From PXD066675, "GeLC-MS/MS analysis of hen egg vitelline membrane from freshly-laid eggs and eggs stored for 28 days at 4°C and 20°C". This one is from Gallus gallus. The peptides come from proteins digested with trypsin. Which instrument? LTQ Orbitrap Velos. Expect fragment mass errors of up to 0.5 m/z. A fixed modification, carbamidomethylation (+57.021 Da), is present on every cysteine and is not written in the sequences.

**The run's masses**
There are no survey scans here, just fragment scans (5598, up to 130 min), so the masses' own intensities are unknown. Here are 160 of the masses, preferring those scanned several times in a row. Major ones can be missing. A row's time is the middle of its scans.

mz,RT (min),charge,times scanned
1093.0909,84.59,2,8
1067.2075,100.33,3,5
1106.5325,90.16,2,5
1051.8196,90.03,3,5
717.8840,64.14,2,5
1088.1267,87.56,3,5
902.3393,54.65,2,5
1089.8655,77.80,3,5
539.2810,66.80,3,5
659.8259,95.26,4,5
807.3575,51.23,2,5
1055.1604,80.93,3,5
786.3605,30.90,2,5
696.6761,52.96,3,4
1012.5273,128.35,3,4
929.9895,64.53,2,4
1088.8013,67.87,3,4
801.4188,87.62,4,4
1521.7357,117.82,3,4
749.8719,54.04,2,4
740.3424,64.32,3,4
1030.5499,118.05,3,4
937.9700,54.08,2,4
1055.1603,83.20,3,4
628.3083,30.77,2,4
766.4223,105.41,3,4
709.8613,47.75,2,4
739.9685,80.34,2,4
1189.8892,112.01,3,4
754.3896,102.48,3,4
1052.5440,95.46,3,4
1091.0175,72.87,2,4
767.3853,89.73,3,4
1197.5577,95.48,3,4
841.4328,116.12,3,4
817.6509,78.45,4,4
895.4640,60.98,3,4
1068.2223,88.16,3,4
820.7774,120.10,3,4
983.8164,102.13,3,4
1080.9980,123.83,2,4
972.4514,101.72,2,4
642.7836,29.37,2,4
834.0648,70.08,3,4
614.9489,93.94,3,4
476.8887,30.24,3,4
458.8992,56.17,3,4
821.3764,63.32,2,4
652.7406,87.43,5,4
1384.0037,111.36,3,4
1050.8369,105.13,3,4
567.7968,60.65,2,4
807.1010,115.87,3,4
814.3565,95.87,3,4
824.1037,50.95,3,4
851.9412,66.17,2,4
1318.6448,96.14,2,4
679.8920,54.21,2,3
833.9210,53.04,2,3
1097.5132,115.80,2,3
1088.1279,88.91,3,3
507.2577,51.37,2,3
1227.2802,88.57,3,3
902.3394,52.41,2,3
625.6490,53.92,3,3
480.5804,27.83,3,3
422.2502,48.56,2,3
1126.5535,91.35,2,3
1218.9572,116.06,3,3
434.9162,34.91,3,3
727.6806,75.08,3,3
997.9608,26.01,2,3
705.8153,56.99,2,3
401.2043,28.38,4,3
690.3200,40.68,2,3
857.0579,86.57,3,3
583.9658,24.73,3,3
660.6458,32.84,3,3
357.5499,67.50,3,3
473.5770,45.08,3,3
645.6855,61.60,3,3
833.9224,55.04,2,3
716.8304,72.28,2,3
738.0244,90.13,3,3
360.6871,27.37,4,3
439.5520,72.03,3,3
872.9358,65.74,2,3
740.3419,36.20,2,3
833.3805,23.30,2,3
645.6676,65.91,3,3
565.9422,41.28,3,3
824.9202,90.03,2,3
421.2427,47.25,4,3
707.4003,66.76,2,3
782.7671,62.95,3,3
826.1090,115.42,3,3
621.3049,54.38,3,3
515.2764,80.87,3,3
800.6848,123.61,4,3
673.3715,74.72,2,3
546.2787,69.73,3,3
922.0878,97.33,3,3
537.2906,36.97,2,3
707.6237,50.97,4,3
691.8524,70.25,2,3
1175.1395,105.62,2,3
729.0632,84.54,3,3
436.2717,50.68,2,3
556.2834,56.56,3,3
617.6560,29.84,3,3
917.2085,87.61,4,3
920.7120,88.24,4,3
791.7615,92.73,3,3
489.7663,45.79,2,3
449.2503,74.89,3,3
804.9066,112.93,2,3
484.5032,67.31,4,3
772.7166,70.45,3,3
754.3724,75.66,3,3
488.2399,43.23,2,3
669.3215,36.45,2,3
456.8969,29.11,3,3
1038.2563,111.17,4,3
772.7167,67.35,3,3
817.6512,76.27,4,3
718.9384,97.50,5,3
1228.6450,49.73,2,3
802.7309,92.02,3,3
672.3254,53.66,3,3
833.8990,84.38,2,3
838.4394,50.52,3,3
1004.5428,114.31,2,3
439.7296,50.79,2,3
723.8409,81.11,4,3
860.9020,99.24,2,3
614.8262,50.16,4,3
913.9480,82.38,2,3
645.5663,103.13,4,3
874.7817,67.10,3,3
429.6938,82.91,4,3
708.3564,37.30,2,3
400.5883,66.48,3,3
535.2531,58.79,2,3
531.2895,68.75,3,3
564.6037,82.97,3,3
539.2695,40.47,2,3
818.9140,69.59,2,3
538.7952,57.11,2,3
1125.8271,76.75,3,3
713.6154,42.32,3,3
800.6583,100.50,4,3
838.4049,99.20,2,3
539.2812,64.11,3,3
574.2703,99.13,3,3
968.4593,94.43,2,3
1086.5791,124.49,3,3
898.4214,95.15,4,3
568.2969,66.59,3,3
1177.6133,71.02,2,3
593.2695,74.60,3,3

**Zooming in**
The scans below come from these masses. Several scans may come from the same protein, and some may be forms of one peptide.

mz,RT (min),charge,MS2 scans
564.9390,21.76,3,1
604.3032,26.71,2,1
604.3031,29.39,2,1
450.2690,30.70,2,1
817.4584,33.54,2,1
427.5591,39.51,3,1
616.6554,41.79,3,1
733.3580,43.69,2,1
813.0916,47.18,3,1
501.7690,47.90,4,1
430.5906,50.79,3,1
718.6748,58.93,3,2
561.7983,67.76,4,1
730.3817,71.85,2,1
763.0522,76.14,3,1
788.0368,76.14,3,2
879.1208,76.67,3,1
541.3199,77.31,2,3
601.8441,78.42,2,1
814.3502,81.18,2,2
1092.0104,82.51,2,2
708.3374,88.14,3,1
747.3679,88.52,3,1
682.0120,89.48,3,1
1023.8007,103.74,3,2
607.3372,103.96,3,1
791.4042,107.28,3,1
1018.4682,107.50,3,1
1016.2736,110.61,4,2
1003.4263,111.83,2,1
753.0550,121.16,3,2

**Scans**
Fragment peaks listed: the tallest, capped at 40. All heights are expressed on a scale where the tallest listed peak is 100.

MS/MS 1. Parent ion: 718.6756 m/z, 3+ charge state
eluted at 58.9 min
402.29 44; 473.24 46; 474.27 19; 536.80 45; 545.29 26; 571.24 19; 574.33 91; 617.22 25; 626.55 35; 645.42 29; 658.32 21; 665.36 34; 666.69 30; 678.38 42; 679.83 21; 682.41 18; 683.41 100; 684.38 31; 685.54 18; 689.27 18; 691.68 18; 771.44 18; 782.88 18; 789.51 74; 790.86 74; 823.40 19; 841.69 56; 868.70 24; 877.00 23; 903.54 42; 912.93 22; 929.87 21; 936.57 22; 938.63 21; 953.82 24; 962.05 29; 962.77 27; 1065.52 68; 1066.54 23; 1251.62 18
Ions assigned: [(683.41, "b11++"), (574.33, "y6+"), (790.86, "b14++"), (789.51, "y9+"), (1065.52, "b9+"), (841.69, "b15++"), (473.24, "y5+"), (402.29, "y4+"), (903.54, "y10+"), (626.55, "b10++"), (666.69, "y13++"), (962.05, "b18++"), (645.42, "y7+"), (545.29, "y11++"), (617.22, "b10-H2O++"), (1066.54, "b9+ isotope"), (877.00, "b16++"), (936.57, "b8+"), (938.63, "y18++"), (823.40, "b7+"), (474.27, "y5+ isotope"), (771.44, "y9-H2O+"), (1251.62, "b10+")]
Candidate: YDSEKAELEWNSGATAAVGR
Estimated probability: 99%

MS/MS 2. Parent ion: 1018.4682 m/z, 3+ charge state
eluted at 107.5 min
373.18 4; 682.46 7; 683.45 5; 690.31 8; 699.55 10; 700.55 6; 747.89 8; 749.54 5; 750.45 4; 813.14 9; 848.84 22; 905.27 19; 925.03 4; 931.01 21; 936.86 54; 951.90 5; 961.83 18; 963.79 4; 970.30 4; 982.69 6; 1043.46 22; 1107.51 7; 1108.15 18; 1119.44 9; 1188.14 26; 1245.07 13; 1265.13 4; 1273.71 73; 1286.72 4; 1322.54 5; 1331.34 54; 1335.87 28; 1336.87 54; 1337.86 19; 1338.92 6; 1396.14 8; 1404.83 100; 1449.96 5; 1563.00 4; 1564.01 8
Ions assigned: [(1336.87, "b23++"), (936.86, "y24+++"), (1043.46, "y18++"), (848.84, "y15++"), (905.27, "y16++"), (961.83, "y17++"), (1245.07, "y21++"), (813.14, "y14++"), (1107.51, "y19++")]
Candidate: FVFDGNCEYILAMDGCNVNRPLSSFK
Estimated probability: 90%

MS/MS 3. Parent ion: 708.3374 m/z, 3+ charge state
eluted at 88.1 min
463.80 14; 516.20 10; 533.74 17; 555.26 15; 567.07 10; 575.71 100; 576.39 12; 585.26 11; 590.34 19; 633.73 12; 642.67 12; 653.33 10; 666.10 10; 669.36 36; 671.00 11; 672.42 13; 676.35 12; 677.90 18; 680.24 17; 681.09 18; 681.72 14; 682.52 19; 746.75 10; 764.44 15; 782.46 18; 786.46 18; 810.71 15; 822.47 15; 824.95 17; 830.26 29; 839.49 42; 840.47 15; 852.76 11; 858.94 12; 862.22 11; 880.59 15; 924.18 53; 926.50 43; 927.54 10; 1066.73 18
Ions assigned: [(924.18, "y16++"), (926.50, "y8+"), (839.49, "y7+"), (669.36, "y5+"), (830.26, "y14++"), (590.34, "b10-H2O++"), (786.46, "y13++"), (782.46, "y6+"), (880.59, "y15++"), (555.26, "y4+"), (764.44, "y6-H2O+"), (822.47, "y7-NH3+ or b7-H2O+"), (463.80, "y8++"), (642.67, "y11++ or b11++"), (927.54, "y8+ isotope")]
Candidate: EFSTSCKPFISGLNFCTK
Estimated probability: 99%

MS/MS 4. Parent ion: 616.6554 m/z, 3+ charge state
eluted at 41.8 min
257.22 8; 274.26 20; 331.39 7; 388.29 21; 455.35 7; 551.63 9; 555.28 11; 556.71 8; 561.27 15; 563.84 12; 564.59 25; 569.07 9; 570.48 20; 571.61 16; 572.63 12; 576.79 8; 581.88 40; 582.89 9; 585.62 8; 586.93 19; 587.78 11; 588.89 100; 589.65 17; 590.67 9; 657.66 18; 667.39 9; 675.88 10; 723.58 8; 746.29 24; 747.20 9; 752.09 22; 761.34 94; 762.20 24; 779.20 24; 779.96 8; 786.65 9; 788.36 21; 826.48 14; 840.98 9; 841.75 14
Ions assigned: no ion series assigned
Candidate: unidentified

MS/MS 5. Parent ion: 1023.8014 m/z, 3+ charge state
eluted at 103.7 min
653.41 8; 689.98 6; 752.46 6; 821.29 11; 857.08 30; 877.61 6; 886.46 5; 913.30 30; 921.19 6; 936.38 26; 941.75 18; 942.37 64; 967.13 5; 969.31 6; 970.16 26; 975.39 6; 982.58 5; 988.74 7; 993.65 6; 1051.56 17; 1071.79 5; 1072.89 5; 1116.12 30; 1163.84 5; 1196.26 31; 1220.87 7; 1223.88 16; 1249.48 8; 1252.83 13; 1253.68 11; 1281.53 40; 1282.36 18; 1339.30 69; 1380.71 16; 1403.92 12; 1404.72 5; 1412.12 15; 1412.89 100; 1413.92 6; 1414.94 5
Relative to scan 2, the neutral mass is about 16.00 Da heavier. Shifted by that mass, divided by the ion's charge: scan 2's y14++ to 821.29, y16++ to 913.30, y21++ to 1252.83.
Ions assigned: [(1281.53, "y22++"), (913.30, "y16++"), (1412.12, "y24++"), (1252.83, "y21++"), (821.29, "y14++"), (689.98, "y12++"), (969.31, "b8+")]
Candidate: FVFDGNCEYILAM(ox)DGCNVNRPLSSFK
Estimated probability: 90%

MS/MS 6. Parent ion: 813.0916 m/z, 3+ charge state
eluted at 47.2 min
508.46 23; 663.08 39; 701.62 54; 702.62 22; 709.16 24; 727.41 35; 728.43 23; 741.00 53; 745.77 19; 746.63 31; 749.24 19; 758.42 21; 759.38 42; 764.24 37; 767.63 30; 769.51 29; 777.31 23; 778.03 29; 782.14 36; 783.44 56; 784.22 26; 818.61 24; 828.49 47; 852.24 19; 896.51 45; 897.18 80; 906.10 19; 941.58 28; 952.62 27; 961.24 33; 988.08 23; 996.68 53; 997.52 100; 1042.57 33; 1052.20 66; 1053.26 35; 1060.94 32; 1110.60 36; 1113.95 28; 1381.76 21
Ions assigned: [(996.68, "y17++"), (828.49, "y6+"), (896.51, "y15++"), (663.08, "b12++"), (764.24, "y20+++"), (727.41, "y5+"), (1042.57, "y8+"), (961.24, "y16++"), (1060.94, "y18++"), (941.58, "y7+"), (818.61, "y13++"), (749.24, "b14++ or b20-H2O+++")]
Candidate: FAVQAEGVKQHEATLTFKYNR
Estimated probability: 99%

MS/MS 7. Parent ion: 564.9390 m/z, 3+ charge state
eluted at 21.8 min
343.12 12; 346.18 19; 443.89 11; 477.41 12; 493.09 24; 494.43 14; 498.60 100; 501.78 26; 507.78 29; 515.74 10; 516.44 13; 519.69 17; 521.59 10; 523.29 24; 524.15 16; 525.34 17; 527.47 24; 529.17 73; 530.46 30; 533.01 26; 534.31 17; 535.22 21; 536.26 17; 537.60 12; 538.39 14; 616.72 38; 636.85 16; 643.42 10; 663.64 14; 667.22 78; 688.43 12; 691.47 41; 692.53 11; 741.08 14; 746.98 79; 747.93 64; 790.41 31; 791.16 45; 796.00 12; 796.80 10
Ions assigned: [(498.60, "y13+++"), (746.98, "y13++"), (667.22, "y12++"), (691.47, "y6+"), (616.72, "y11++"), (790.41, "y14++"), (501.78, "b9++"), (523.29, "y4+"), (692.53, "y6+ isotope")]
Candidate: LSCTGKLQNPAESCK
Estimated probability: 99%

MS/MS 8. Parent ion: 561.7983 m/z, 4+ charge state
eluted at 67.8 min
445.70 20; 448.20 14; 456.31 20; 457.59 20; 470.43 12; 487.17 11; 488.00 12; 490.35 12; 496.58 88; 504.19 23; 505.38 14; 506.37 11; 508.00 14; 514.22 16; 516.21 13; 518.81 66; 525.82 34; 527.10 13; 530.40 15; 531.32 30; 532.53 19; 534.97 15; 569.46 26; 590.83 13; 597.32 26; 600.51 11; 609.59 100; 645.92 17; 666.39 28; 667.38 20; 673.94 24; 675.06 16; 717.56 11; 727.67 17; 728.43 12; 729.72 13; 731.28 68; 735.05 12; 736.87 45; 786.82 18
Ions assigned: [(609.59, "y10++"), (496.58, "y8++"), (731.28, "y12++"), (569.46, "b5+"), (673.94, "y11++"), (456.31, "b4+")]
Candidate: DKIVISQNELLTDDDELKR
Estimated probability: 99%

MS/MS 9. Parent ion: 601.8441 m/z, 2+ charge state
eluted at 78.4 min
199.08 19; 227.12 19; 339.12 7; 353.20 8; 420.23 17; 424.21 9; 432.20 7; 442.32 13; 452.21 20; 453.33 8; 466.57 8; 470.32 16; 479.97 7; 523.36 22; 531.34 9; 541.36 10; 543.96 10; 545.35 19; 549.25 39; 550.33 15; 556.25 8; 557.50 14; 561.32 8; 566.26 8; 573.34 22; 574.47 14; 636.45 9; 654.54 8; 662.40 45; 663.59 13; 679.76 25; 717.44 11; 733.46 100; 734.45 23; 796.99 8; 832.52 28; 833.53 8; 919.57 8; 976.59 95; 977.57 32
Ions assigned: [(733.46, "y6+"), (976.59, "y9+"), (662.40, "y5+"), (549.25, "y4+"), (977.57, "y9+ isotope"), (832.52, "y7+"), (734.45, "y6+ isotope"), (523.36, "b6-H2O+"), (452.21, "b5-H2O+"), (199.08, "a2+"), (227.12, "b2+"), (545.35, "y10++"), (420.23, "y3+"), (470.32, "b5+"), (550.33, "y4+ isotope"), (663.59, "y5+ isotope"), (442.32, "a5+"), (541.36, "b6+"), (531.34, "y4-H2O+"), (636.45, "b7-H2O+"), (654.54, "b7+"), (919.57, "y8+"), (353.20, "b4-H2O+"), (453.33, "b5-H2O+ isotope"), (833.53, "y7+ isotope"), (479.97, "y9-H2O++")]
Candidate: LLGSVALECIK
Estimated probability: 99%

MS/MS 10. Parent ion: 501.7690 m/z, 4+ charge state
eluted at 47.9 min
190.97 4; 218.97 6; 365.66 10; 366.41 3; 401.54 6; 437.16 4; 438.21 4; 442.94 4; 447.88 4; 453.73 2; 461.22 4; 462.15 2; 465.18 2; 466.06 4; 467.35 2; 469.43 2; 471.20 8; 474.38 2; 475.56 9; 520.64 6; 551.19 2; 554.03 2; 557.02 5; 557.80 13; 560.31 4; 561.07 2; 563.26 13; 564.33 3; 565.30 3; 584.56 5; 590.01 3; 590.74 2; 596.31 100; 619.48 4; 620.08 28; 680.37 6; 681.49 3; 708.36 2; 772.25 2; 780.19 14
Ions assigned: [(596.31, "y16+++"), (620.08, "b17+++ or y17+++"), (780.19, "y14++"), (563.26, "y15+++"), (680.37, "y6+"), (218.97, "b2+"), (681.49, "y6+ isotope")]
Candidate: FAVQAEGVKQHEATLTFK
Estimated probability: 95%

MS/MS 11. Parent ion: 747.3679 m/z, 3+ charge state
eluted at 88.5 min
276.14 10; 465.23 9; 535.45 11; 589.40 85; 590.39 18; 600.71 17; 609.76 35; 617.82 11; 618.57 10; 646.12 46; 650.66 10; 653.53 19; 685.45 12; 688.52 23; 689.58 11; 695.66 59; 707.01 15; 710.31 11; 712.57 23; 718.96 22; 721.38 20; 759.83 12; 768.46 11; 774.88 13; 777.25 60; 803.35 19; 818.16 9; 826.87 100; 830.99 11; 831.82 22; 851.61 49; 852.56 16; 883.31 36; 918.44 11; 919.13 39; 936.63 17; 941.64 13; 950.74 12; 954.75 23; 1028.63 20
Ions assigned: [(826.87, "b15++"), (589.40, "y5+"), (777.25, "b14++"), (695.66, "b13++"), (851.61, "y7+"), (646.12, "b12++"), (883.31, "y15++"), (688.52, "y6+"), (803.35, "y14++"), (590.39, "y5+ isotope"), (936.63, "b9+"), (852.56, "y7+ isotope"), (759.83, "y13++"), (950.74, "y8+"), (918.44, "y16++ or b9-H2O+"), (689.58, "y6+ isotope"), (276.14, "y2+")]
Candidate: VSFAACSGRPWAVYVPTDTR
Estimated probability: 99%

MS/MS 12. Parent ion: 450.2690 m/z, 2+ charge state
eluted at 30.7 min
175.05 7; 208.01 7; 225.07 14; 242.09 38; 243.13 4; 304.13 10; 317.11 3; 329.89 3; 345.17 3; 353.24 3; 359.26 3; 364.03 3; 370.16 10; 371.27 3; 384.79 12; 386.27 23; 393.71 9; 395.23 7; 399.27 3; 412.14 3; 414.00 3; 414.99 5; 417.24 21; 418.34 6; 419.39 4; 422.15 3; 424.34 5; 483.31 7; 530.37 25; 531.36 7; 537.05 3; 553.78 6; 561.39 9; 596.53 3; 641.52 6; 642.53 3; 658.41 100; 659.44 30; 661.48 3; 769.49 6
Ions assigned: [(658.41, "y5+"), (242.09, "b2+"), (659.44, "y5+ isotope"), (530.37, "y4+"), (417.24, "y3+"), (225.07, "b2-NH3+"), (384.79, "y6-H2O++"), (304.13, "y2+"), (370.16, "b3+"), (393.71, "y6++"), (483.31, "b4+"), (175.05, "y1+"), (531.36, "y4+ isotope"), (769.49, "y6-NH3+"), (418.34, "y3+ isotope"), (353.24, "b3-NH3+"), (371.27, "b3+ isotope"), (399.27, "y3-H2O+")]
Candidate: LQQILER
Estimated probability: 99%

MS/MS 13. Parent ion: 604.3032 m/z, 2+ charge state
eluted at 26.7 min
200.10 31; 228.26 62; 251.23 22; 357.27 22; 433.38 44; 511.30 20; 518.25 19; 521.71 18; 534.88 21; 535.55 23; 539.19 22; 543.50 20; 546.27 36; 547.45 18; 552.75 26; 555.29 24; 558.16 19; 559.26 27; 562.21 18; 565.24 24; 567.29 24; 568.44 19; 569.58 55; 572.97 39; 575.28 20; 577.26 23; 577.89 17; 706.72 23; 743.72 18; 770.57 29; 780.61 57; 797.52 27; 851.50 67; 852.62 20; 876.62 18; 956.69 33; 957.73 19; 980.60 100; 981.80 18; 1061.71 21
Ions assigned: [(980.60, "y9+"), (851.50, "y8+"), (228.26, "b2+"), (780.61, "y7+"), (433.38, "y4+"), (546.27, "y5+"), (200.10, "a2+ or y2-H2O+"), (357.27, "b3+"), (1061.71, "b10+"), (852.62, "y8+ isotope"), (876.62, "b8+")]
Candidate: NLEASM(ox)ITNAK
Estimated probability: 99%

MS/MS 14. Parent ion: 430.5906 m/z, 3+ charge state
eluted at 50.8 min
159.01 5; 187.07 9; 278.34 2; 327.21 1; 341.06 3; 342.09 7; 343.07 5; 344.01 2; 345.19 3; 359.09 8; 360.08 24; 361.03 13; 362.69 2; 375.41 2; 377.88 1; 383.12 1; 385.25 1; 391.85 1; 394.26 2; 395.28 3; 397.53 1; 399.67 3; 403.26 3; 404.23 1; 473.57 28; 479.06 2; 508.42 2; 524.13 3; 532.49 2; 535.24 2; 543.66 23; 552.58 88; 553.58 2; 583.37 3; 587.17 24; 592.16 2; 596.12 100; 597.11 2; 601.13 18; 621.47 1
Ions assigned: [(596.12, "y11++"), (552.58, "y10++"), (473.57, "y8++"), (587.17, "y11-H2O++ or y11-NH3++"), (543.66, "y10-H2O++ or y10-NH3++"), (187.07, "b2+"), (159.01, "a2+"), (524.13, "y9++"), (345.19, "b4+"), (403.26, "y3-H2O+"), (508.42, "y4+")]
Candidate: VSGTPVKLSFVR
Estimated probability: 99%

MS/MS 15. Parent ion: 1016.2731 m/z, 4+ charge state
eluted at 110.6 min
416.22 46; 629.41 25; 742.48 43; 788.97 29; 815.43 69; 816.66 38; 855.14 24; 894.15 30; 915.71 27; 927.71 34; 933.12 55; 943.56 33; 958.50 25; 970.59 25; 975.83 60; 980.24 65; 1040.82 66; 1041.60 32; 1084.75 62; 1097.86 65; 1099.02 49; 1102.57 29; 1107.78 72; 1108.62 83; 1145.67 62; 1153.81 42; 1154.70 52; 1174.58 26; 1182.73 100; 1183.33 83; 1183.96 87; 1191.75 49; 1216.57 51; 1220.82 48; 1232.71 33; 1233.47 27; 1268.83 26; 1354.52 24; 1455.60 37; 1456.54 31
Ions assigned: [(1182.73, "y22++"), (1107.78, "y31+++"), (815.43, "y8+"), (1040.82, "b10+ or b29+++"), (1097.86, "y20++"), (1145.67, "y32+++"), (975.83, "y18++"), (1216.57, "b34+++"), (416.22, "y4+"), (742.48, "b7+"), (1153.81, "b11+"), (1455.60, "y27++"), (927.71, "b9+"), (943.56, "y9+"), (1102.57, "b31+++"), (788.97, "y22+++"), (1268.83, "b12+"), (970.59, "y27+++"), (629.41, "b6+"), (855.14, "y16++"), (1354.52, "y25++")]
Candidate: SFVASHIANILDSDEVGIEDLKSHVEEALKGNEVPTAK
Estimated probability: 90%

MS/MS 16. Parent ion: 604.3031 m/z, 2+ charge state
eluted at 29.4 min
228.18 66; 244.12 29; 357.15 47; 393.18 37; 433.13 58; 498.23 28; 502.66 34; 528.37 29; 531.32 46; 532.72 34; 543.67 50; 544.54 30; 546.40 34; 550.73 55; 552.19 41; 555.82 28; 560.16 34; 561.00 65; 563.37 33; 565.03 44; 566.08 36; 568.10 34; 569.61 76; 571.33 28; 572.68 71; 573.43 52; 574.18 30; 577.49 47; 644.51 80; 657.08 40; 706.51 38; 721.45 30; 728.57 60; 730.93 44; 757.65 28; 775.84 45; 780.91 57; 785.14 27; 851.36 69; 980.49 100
Same precursor as scan 13, but 3 min later. Recurring here: that scan's b2+, b3+, y4+, y5+, y8+ and y9+.
Ions assigned: [(980.49, "y9+"), (851.36, "y8+"), (228.18, "b2+"), (433.13, "y4+"), (357.15, "b3+"), (546.40, "y5+"), (528.37, "y5-H2O+"), (498.23, "b5-NH3+")]
Candidate: NLEASM(ox)ITNAK
Estimated probability: 90%

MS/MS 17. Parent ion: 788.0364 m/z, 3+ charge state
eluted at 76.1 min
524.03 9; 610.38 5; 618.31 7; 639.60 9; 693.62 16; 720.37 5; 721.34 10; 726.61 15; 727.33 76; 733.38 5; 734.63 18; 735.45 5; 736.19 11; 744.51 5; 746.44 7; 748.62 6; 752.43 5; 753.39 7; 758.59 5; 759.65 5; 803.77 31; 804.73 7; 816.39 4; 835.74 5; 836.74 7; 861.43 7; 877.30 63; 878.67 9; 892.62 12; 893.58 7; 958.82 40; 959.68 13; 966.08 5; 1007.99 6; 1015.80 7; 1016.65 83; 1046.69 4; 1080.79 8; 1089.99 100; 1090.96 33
Ions assigned: [(1089.99, "y18++"), (877.30, "y15++"), (958.82, "y16++"), (803.77, "y14++"), (693.62, "y12++"), (524.03, "y9++"), (639.60, "y16+++"), (861.43, "y7+"), (618.31, "y5+"), (610.38, "b5+"), (733.38, "y6+"), (1046.69, "y9+")]
Candidate: ALFDYFGYSHDGKQDQEITK
Estimated probability: 99%

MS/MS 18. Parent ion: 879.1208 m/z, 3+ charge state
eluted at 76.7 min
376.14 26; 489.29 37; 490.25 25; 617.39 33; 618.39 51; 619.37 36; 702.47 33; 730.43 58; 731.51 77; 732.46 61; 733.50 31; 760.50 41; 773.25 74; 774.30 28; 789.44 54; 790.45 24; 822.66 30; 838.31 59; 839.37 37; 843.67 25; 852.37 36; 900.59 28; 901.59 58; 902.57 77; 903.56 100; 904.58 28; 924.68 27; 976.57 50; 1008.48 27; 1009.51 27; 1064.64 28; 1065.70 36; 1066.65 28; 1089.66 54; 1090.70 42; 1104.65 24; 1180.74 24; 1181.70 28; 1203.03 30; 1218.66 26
Relative to scan 1, this peptide measures about 481.34 Da heavier. The peaks in common include scan 1's y9+ and y10+. Moved by the same mass, divided by the ion's charge: scan 1's b18++ to 1203.03 (b22++ here).
Ions assigned: [(903.56, "y10+"), (1089.66, "y11+"), (789.44, "y9+"), (976.57, "b8+"), (1090.70, "y11+ isotope"), (760.50, "b6+"), (702.47, "y8+"), (1203.03, "b22++"), (904.58, "y10+ isotope"), (1218.66, "y12+"), (1104.65, "b9+"), (790.45, "y9+ isotope")]
Candidate: VLLRYDSEKAELEWNSGATAAVGR
Estimated probability: 90%

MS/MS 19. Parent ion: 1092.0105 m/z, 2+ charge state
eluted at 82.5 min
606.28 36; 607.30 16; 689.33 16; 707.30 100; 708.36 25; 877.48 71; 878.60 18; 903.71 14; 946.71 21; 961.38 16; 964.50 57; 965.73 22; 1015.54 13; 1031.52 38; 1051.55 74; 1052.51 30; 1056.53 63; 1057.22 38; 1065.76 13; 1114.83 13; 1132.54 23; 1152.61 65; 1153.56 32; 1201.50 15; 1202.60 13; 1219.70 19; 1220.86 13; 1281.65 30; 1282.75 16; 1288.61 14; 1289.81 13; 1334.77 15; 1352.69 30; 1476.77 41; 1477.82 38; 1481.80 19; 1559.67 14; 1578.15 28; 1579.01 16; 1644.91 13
Ions assigned: [(707.30, "y7+"), (1051.55, "y11+"), (877.48, "y9+"), (1152.61, "y12+"), (964.50, "y10+"), (1476.77, "b13+"), (1477.82, "b13+ isotope"), (1031.52, "b8+"), (606.28, "y6+"), (1153.56, "y12+ isotope"), (1352.69, "y14+"), (1052.51, "y11+ isotope"), (1281.65, "y13+"), (708.36, "y7+ isotope"), (1132.54, "b9+"), (1481.80, "y15+"), (1219.70, "b10+"), (878.60, "y9+ isotope"), (689.33, "y7-H2O+"), (607.30, "y6+ isotope"), (1282.75, "y13+ isotope"), (1334.77, "y14-H2O+"), (1201.50, "b10-H2O+"), (1288.61, "b11-H2O+"), (1220.86, "b10+ isotope"), (1202.60, "b10-H2O+ isotope"), (1644.91, "y16+")]
Candidate: YVYLYEAETSSGITGTADSR
Estimated probability: 99%

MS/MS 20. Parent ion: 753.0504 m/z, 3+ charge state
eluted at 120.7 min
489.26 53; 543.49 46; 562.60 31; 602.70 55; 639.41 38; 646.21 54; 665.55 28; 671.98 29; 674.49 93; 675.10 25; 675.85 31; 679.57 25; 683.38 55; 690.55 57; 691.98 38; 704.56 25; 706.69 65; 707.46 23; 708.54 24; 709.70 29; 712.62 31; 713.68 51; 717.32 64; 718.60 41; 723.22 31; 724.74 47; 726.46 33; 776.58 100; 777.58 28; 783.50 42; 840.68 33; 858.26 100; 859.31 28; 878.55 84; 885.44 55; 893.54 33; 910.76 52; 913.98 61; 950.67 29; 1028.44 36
Ions assigned: [(776.58, "y15++"), (858.26, "y16++"), (674.49, "y13++"), (878.55, "y8+"), (706.69, "b6+"), (690.55, "b13++"), (885.44, "b16++"), (602.70, "y6+"), (646.21, "y12++"), (489.26, "y5+"), (910.76, "b8+"), (543.49, "b5+"), (1028.44, "y19++"), (950.67, "b9-NH3+"), (665.55, "y13-H2O++")]
Candidate: TTLNLYGFGPSDIFELGLDGK
Estimated probability: 90%

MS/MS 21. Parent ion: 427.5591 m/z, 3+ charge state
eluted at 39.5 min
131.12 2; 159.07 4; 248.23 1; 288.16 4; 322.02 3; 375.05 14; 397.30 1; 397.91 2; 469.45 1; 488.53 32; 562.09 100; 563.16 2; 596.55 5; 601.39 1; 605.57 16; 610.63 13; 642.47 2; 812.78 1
Ions assigned: [(562.09, "y10++"), (488.53, "y9++"), (605.57, "y11++"), (375.05, "y10+++"), (596.55, "y11-H2O++"), (159.07, "b2+"), (288.16, "b3-H2O+"), (322.02, "y6++"), (642.47, "y6+")]
Candidate: ASFYGLSHAVTK
Estimated probability: 99%

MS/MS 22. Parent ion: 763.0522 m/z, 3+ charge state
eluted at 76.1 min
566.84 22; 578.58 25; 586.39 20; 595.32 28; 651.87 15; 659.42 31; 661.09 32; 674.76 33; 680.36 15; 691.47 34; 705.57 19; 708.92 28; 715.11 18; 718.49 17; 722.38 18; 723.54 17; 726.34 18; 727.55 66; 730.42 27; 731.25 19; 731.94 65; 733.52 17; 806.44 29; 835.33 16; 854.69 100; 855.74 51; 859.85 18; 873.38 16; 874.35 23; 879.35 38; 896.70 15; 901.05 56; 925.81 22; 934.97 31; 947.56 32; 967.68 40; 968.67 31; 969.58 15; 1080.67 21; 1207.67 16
Ions assigned: [(854.69, "y7+"), (967.68, "y8+"), (691.47, "y6+"), (661.09, "b13++ or y18+++"), (730.42, "b7-H2O+"), (578.58, "y5+"), (1080.67, "y9+"), (586.39, "y16+++"), (1207.67, "b12+"), (835.33, "y15++"), (651.87, "b13-H2O++")]
Candidate: SGYSHSETSLSAIIYLSTKDK
Estimated probability: 90%

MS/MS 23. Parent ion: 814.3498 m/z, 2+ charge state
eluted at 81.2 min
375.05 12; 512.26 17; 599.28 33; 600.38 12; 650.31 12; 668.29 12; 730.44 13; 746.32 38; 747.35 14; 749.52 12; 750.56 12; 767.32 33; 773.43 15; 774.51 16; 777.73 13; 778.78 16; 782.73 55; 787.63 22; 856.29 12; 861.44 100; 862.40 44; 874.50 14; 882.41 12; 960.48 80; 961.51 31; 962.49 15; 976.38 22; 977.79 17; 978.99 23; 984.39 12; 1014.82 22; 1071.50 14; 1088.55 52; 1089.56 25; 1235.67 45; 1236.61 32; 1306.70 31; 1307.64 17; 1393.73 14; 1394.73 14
Ions assigned: [(861.44, "y7+"), (960.48, "y8+"), (1088.55, "y9+"), (1235.67, "y10+"), (862.40, "y7+ isotope"), (746.32, "y6+"), (599.28, "y5+"), (767.32, "b7+"), (1236.61, "y10+ isotope"), (961.51, "y8+ isotope"), (1306.70, "y11+"), (1089.56, "y9+ isotope"), (512.26, "y4+"), (1307.64, "y11+ isotope"), (747.35, "y6+ isotope"), (1393.73, "y12+"), (1071.50, "y9-NH3+"), (1394.73, "y12+ isotope"), (668.29, "b6+"), (882.41, "b8+"), (375.05, "b4-H2O+"), (650.31, "b6-H2O+"), (600.38, "y5+ isotope")]
Candidate: M(ox)SSAFQVDFSDYSK
Estimated probability: 99%

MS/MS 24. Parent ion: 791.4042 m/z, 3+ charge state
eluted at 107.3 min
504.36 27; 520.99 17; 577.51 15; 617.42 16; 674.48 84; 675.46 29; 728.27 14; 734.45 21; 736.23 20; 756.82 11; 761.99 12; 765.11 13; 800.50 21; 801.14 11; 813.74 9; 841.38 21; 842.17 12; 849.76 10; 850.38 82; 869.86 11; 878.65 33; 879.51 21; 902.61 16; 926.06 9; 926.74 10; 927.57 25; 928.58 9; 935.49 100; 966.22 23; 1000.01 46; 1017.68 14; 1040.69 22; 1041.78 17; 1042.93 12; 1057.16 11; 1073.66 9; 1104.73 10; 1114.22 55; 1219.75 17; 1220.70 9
Ions assigned: [(674.48, "y6+"), (850.38, "b16++"), (878.65, "b17++"), (675.46, "y6+ isotope"), (504.36, "y4+"), (927.57, "b9+"), (1040.69, "b10+"), (800.50, "b15++"), (736.23, "b14++"), (1219.75, "y11+"), (520.99, "b10++"), (1041.78, "b10+ isotope"), (617.42, "y5+"), (902.61, "y8+"), (577.51, "b11++"), (1017.68, "y9+"), (1057.16, "b20++"), (1104.73, "y10+"), (928.58, "b9+ isotope"), (1220.70, "y11+ isotope"), (926.06, "b18-H2O++")]
Candidate: SFVASHIANILDSDEVGIEDLK
Estimated probability: 99%

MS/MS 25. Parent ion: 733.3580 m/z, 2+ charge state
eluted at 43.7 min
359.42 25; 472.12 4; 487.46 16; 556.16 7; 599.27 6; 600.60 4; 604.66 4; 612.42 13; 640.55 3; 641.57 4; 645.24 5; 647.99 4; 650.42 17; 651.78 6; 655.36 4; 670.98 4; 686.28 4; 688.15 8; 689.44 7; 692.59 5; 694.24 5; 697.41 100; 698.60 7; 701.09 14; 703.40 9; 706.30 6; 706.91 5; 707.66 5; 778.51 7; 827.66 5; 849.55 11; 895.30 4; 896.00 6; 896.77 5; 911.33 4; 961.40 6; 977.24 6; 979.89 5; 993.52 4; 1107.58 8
Ions assigned: [(359.42, "y3+"), (650.42, "y5+"), (487.46, "y4+"), (612.42, "y10++"), (849.55, "y7+"), (1107.58, "b9+"), (778.51, "y6+")]
Candidate: EILNM(ox)AQYQPSR
Estimated probability: 99%

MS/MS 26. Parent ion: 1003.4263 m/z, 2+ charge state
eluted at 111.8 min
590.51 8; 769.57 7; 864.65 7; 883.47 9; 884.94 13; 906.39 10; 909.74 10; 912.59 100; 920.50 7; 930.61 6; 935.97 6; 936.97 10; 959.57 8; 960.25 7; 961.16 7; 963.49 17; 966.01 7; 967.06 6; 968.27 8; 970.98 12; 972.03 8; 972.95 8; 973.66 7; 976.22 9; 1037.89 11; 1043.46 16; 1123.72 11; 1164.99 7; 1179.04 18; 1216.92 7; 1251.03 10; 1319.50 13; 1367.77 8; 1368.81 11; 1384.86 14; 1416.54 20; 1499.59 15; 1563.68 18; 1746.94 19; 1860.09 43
Ions assigned: [(1860.09, "b16+"), (1416.54, "y12+"), (1746.94, "b15+"), (1563.68, "y13+"), (963.49, "b9+"), (1043.46, "y8+"), (1499.59, "b13+"), (1384.86, "b12+"), (1123.72, "b10+"), (883.47, "y7+"), (590.51, "b5+"), (1367.77, "b12-NH3+"), (769.57, "y6+"), (864.65, "b8+")]
Candidate: EITVFGGCVCNFDSCIQ
Estimated probability: 99%

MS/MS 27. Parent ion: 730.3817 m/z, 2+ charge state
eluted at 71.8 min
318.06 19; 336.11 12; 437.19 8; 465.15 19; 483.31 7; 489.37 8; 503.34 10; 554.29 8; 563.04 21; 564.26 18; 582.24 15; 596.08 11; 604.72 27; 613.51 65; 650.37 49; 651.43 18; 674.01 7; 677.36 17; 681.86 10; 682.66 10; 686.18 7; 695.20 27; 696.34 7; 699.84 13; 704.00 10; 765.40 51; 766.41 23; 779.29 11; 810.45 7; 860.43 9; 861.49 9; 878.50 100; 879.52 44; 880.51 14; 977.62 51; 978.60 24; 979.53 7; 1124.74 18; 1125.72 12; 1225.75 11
Ions assigned: [(878.50, "y7+"), (613.51, "y10++"), (977.62, "y8+"), (765.40, "y6+"), (650.37, "y5+"), (879.52, "y7+ isotope"), (695.20, "b6+ or y11++"), (978.60, "y8+ isotope"), (766.41, "y6+ isotope"), (563.04, "y9++"), (465.15, "b4-H2O+"), (318.06, "b3-H2O+"), (651.43, "y5+ isotope"), (1124.74, "y9+"), (677.36, "b6-H2O+"), (582.24, "b5+"), (336.11, "b3+"), (1125.72, "y9+ isotope"), (1225.75, "y10+"), (503.34, "y4+"), (861.49, "y7-NH3+"), (860.43, "y7-H2O+"), (489.37, "y8++"), (554.29, "a5+"), (810.45, "b7+"), (483.31, "b4+")]
Candidate: AYTFVIDFNNKK
Estimated probability: 99%

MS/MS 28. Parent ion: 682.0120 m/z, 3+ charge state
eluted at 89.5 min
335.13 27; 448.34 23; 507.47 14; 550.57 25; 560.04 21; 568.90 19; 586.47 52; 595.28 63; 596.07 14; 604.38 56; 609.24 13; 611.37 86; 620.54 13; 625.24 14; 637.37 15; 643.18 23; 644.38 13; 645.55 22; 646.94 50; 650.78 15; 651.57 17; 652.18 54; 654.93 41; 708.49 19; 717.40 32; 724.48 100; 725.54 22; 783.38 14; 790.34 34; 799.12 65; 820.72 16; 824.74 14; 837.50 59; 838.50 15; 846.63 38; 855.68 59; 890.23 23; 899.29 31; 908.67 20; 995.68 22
Against scan 22, this peptide measures about 243.12 Da lighter. Shifted by that mass: that scan's y5+ to 335.13 (y3+ here), y6+ to 448.34 (y4+ here), y7+ to 611.37 (y5+ here), y8+ to 724.48 (y6+ here), y9+ to 837.50 (y7+ here).
Ions assigned: [(724.48, "y6+"), (611.37, "y5+"), (799.12, "b15++"), (855.68, "b16++"), (837.50, "y7+"), (604.38, "b12++"), (846.63, "b16-H2O++"), (717.40, "b14++"), (899.29, "b17++"), (335.13, "y3+"), (448.34, "y4+"), (890.23, "b17-H2O++"), (725.54, "y6+ isotope"), (995.68, "y9+"), (560.04, "b11-H2O++"), (908.67, "y8+"), (708.49, "b14-H2O++"), (568.90, "b11++"), (838.50, "y7+ isotope")]
Candidate: SGYSHSETSLSAIIYLSTK
Estimated probability: 90%

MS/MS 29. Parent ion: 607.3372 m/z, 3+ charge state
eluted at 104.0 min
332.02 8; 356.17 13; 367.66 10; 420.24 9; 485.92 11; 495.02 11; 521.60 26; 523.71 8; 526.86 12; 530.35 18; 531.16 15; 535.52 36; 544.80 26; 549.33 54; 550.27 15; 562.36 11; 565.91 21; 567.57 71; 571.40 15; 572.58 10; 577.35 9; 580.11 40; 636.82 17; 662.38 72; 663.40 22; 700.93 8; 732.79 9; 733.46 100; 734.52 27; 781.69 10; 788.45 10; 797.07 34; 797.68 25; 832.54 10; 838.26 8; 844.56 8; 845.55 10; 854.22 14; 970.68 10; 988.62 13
Compared with scan 9, this peptide measures about 617.32 Da heavier. Shared peaks include that scan's y3+, y4+, y5+, y6+ and y7+. Moved by the same mass, divided by the ion's charge: scan 9's b2+ to 844.56 (b7+ here), y10++ to 854.22 (y15++ here).
Ions assigned: [(733.46, "y6+"), (662.38, "y5+"), (549.33, "y4+"), (580.11, "b11++"), (535.52, "b10-H2O++"), (797.07, "y14++"), (734.52, "y6+ isotope"), (663.40, "y5+ isotope"), (636.82, "b12++"), (550.27, "y4+ isotope"), (854.22, "y15++"), (988.62, "b9+"), (495.02, "b9++"), (485.92, "b9-H2O++"), (832.54, "y7+"), (420.24, "y3+"), (700.93, "b13++"), (332.02, "y5++"), (844.56, "b7+")]
Candidate: LNDFKLLGSVALECIK
Estimated probability: 99%

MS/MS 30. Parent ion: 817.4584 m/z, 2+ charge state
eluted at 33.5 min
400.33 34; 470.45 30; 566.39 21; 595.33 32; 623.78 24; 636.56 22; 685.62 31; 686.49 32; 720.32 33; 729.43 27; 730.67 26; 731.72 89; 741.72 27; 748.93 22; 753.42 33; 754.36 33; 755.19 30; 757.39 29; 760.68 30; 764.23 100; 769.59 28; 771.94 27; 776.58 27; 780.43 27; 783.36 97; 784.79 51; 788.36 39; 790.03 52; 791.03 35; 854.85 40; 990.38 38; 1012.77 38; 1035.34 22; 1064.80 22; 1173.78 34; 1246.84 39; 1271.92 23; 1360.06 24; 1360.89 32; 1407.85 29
Ions assigned: [(783.36, "y8+"), (854.85, "y9+"), (1246.84, "b13+"), (1012.77, "y11+"), (753.42, "y15++"), (686.49, "y7+"), (780.43, "b7+"), (1360.06, "b14+"), (1271.92, "y13+"), (636.56, "y13++")]
Candidate: KSFVCSAAPGGALLKK
Estimated probability: 99%

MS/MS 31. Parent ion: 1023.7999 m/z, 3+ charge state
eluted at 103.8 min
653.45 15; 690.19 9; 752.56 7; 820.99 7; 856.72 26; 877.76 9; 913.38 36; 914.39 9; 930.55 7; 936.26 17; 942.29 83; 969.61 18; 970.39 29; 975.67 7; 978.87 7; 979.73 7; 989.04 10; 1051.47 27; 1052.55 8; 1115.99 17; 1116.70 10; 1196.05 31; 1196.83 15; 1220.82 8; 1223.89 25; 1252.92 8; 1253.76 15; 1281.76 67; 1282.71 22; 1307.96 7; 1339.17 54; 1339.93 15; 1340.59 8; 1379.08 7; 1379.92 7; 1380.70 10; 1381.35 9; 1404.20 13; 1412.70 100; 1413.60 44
The same precursor as scan 5 and at about the same time. Recurring here: scan 5's y12++, y14++, y16++ and y21++.
Ions assigned: [(913.38, "y16++"), (1196.05, "y20++"), (1051.47, "y18++"), (856.72, "y15++"), (969.61, "y17++"), (1115.99, "y19++"), (690.19, "y12++"), (1252.92, "y21++"), (1340.59, "b11-H2O+"), (820.99, "y14++"), (930.55, "y8-H2O+")]
Candidate: FVFDGNCEYILAM(ox)DGCNVNRPLSSFK
Estimated probability: 90%

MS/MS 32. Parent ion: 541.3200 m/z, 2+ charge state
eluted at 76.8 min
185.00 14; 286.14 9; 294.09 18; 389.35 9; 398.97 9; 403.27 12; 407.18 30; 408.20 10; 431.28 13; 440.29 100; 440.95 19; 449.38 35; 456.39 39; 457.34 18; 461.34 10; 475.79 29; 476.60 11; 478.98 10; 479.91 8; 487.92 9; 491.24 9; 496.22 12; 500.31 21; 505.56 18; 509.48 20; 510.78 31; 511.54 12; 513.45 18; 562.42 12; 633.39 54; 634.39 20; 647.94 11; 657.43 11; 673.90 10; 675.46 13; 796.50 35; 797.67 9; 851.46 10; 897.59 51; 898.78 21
Ions assigned: [(633.39, "y5+"), (897.59, "y7+"), (449.38, "b4+ or y7++"), (796.50, "y6+"), (407.18, "y3+"), (898.78, "y7+ isotope"), (634.39, "y5+ isotope"), (294.09, "y2+"), (185.00, "b2+"), (675.46, "b6+"), (431.28, "b4-H2O+"), (562.42, "b5+"), (657.43, "b6-H2O+"), (408.20, "y3+ isotope"), (389.35, "y3-H2O+"), (398.97, "y6++"), (286.14, "b3+"), (797.67, "y6+ isotope")]
Candidate: LATYLILM(ox)K
Estimated probability: 99%

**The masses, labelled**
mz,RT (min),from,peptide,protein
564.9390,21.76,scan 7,LSCTGKLQNPAESCK,MUC6
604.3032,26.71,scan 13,NLEASM(ox)ITNAK,a variant or close relative of APOB
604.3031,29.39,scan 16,NLEASM(ox)ITNAK,a variant or close relative of APOB
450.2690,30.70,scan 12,LQQILER,TNFRSF6B
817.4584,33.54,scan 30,KSFVCSAAPGGALLKK,Ig-like domain-containing protein (A0A8V0XLK0)
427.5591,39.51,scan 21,ASFYGLSHAVTK,APOB
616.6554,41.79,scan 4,unknown,-
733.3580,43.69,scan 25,EILNM(ox)AQYQPSR,APOB
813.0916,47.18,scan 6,FAVQAEGVKQHEATLTFKYNR,APOB
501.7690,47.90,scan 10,FAVQAEGVKQHEATLTFK,APOB
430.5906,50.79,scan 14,VSGTPVKLSFVR,Ig-like domain-containing protein (A0A8V0XLK0)
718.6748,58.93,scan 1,YDSEKAELEWNSGATAAVGR,APOB
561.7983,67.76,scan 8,DKIVISQNELLTDDDELKR,MUC6
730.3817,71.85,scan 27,AYTFVIDFNNKK,APOB
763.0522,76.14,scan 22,SGYSHSETSLSAIIYLSTKDK,MUC6
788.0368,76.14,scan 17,ALFDYFGYSHDGKQDQEITK,APOB
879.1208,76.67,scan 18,VLLRYDSEKAELEWNSGATAAVGR,APOB
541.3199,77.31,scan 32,LATYLILM(ox)K,APOB
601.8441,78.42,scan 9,LLGSVALECIK,APOB
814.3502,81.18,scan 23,M(ox)SSAFQVDFSDYSK,APOB
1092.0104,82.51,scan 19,YVYLYEAETSSGITGTADSR,APOB
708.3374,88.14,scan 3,EFSTSCKPFISGLNFCTK,APOB
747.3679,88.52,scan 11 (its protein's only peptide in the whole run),VSFAACSGRPWAVYVPTDTR,CDH1 (rests on one peptide)
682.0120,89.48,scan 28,SGYSHSETSLSAIIYLSTK,MUC6
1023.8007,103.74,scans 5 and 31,FVFDGNCEYILAM(ox)DGCNVNRPLSSFK,MUC6
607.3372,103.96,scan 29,LNDFKLLGSVALECIK,APOB
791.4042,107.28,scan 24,SFVASHIANILDSDEVGIEDLK,APOB
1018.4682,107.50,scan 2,FVFDGNCEYILAMDGCNVNRPLSSFK,MUC6
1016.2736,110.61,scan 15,SFVASHIANILDSDEVGIEDLKSHVEEALKGNEVPTAK,APOB
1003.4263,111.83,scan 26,EITVFGGCVCNFDSCIQ,"Mucin 6, oligomeric mucus/gel-forming (A0A8V0ZRJ7)"
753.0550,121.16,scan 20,TTLNLYGFGPSDIFELGLDGK,APOB

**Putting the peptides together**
- Scans 1, 3, 6, 9, 10, 13, 15, 16, 17, 18, 19, 20, 21, 23, 24, 25, 27, 29 and 32: 18 peptides of Apolipoprotein B (APOB, A0A8V0XV56) or of its close relatives.
- Scans 2, 5, 7, 8, 22, 28 and 31: 5 peptides of Mucin-6 (MUC6, F1NBL0). These scans cover residues 397-434, 706-720 and 839-864 of its 1185 residues.
- Scans 14 and 30: 2 peptides of Ig-like domain-containing protein (A0A8V0XLK0). These scans cover residues 193-204 and 212-227 of its 568 residues.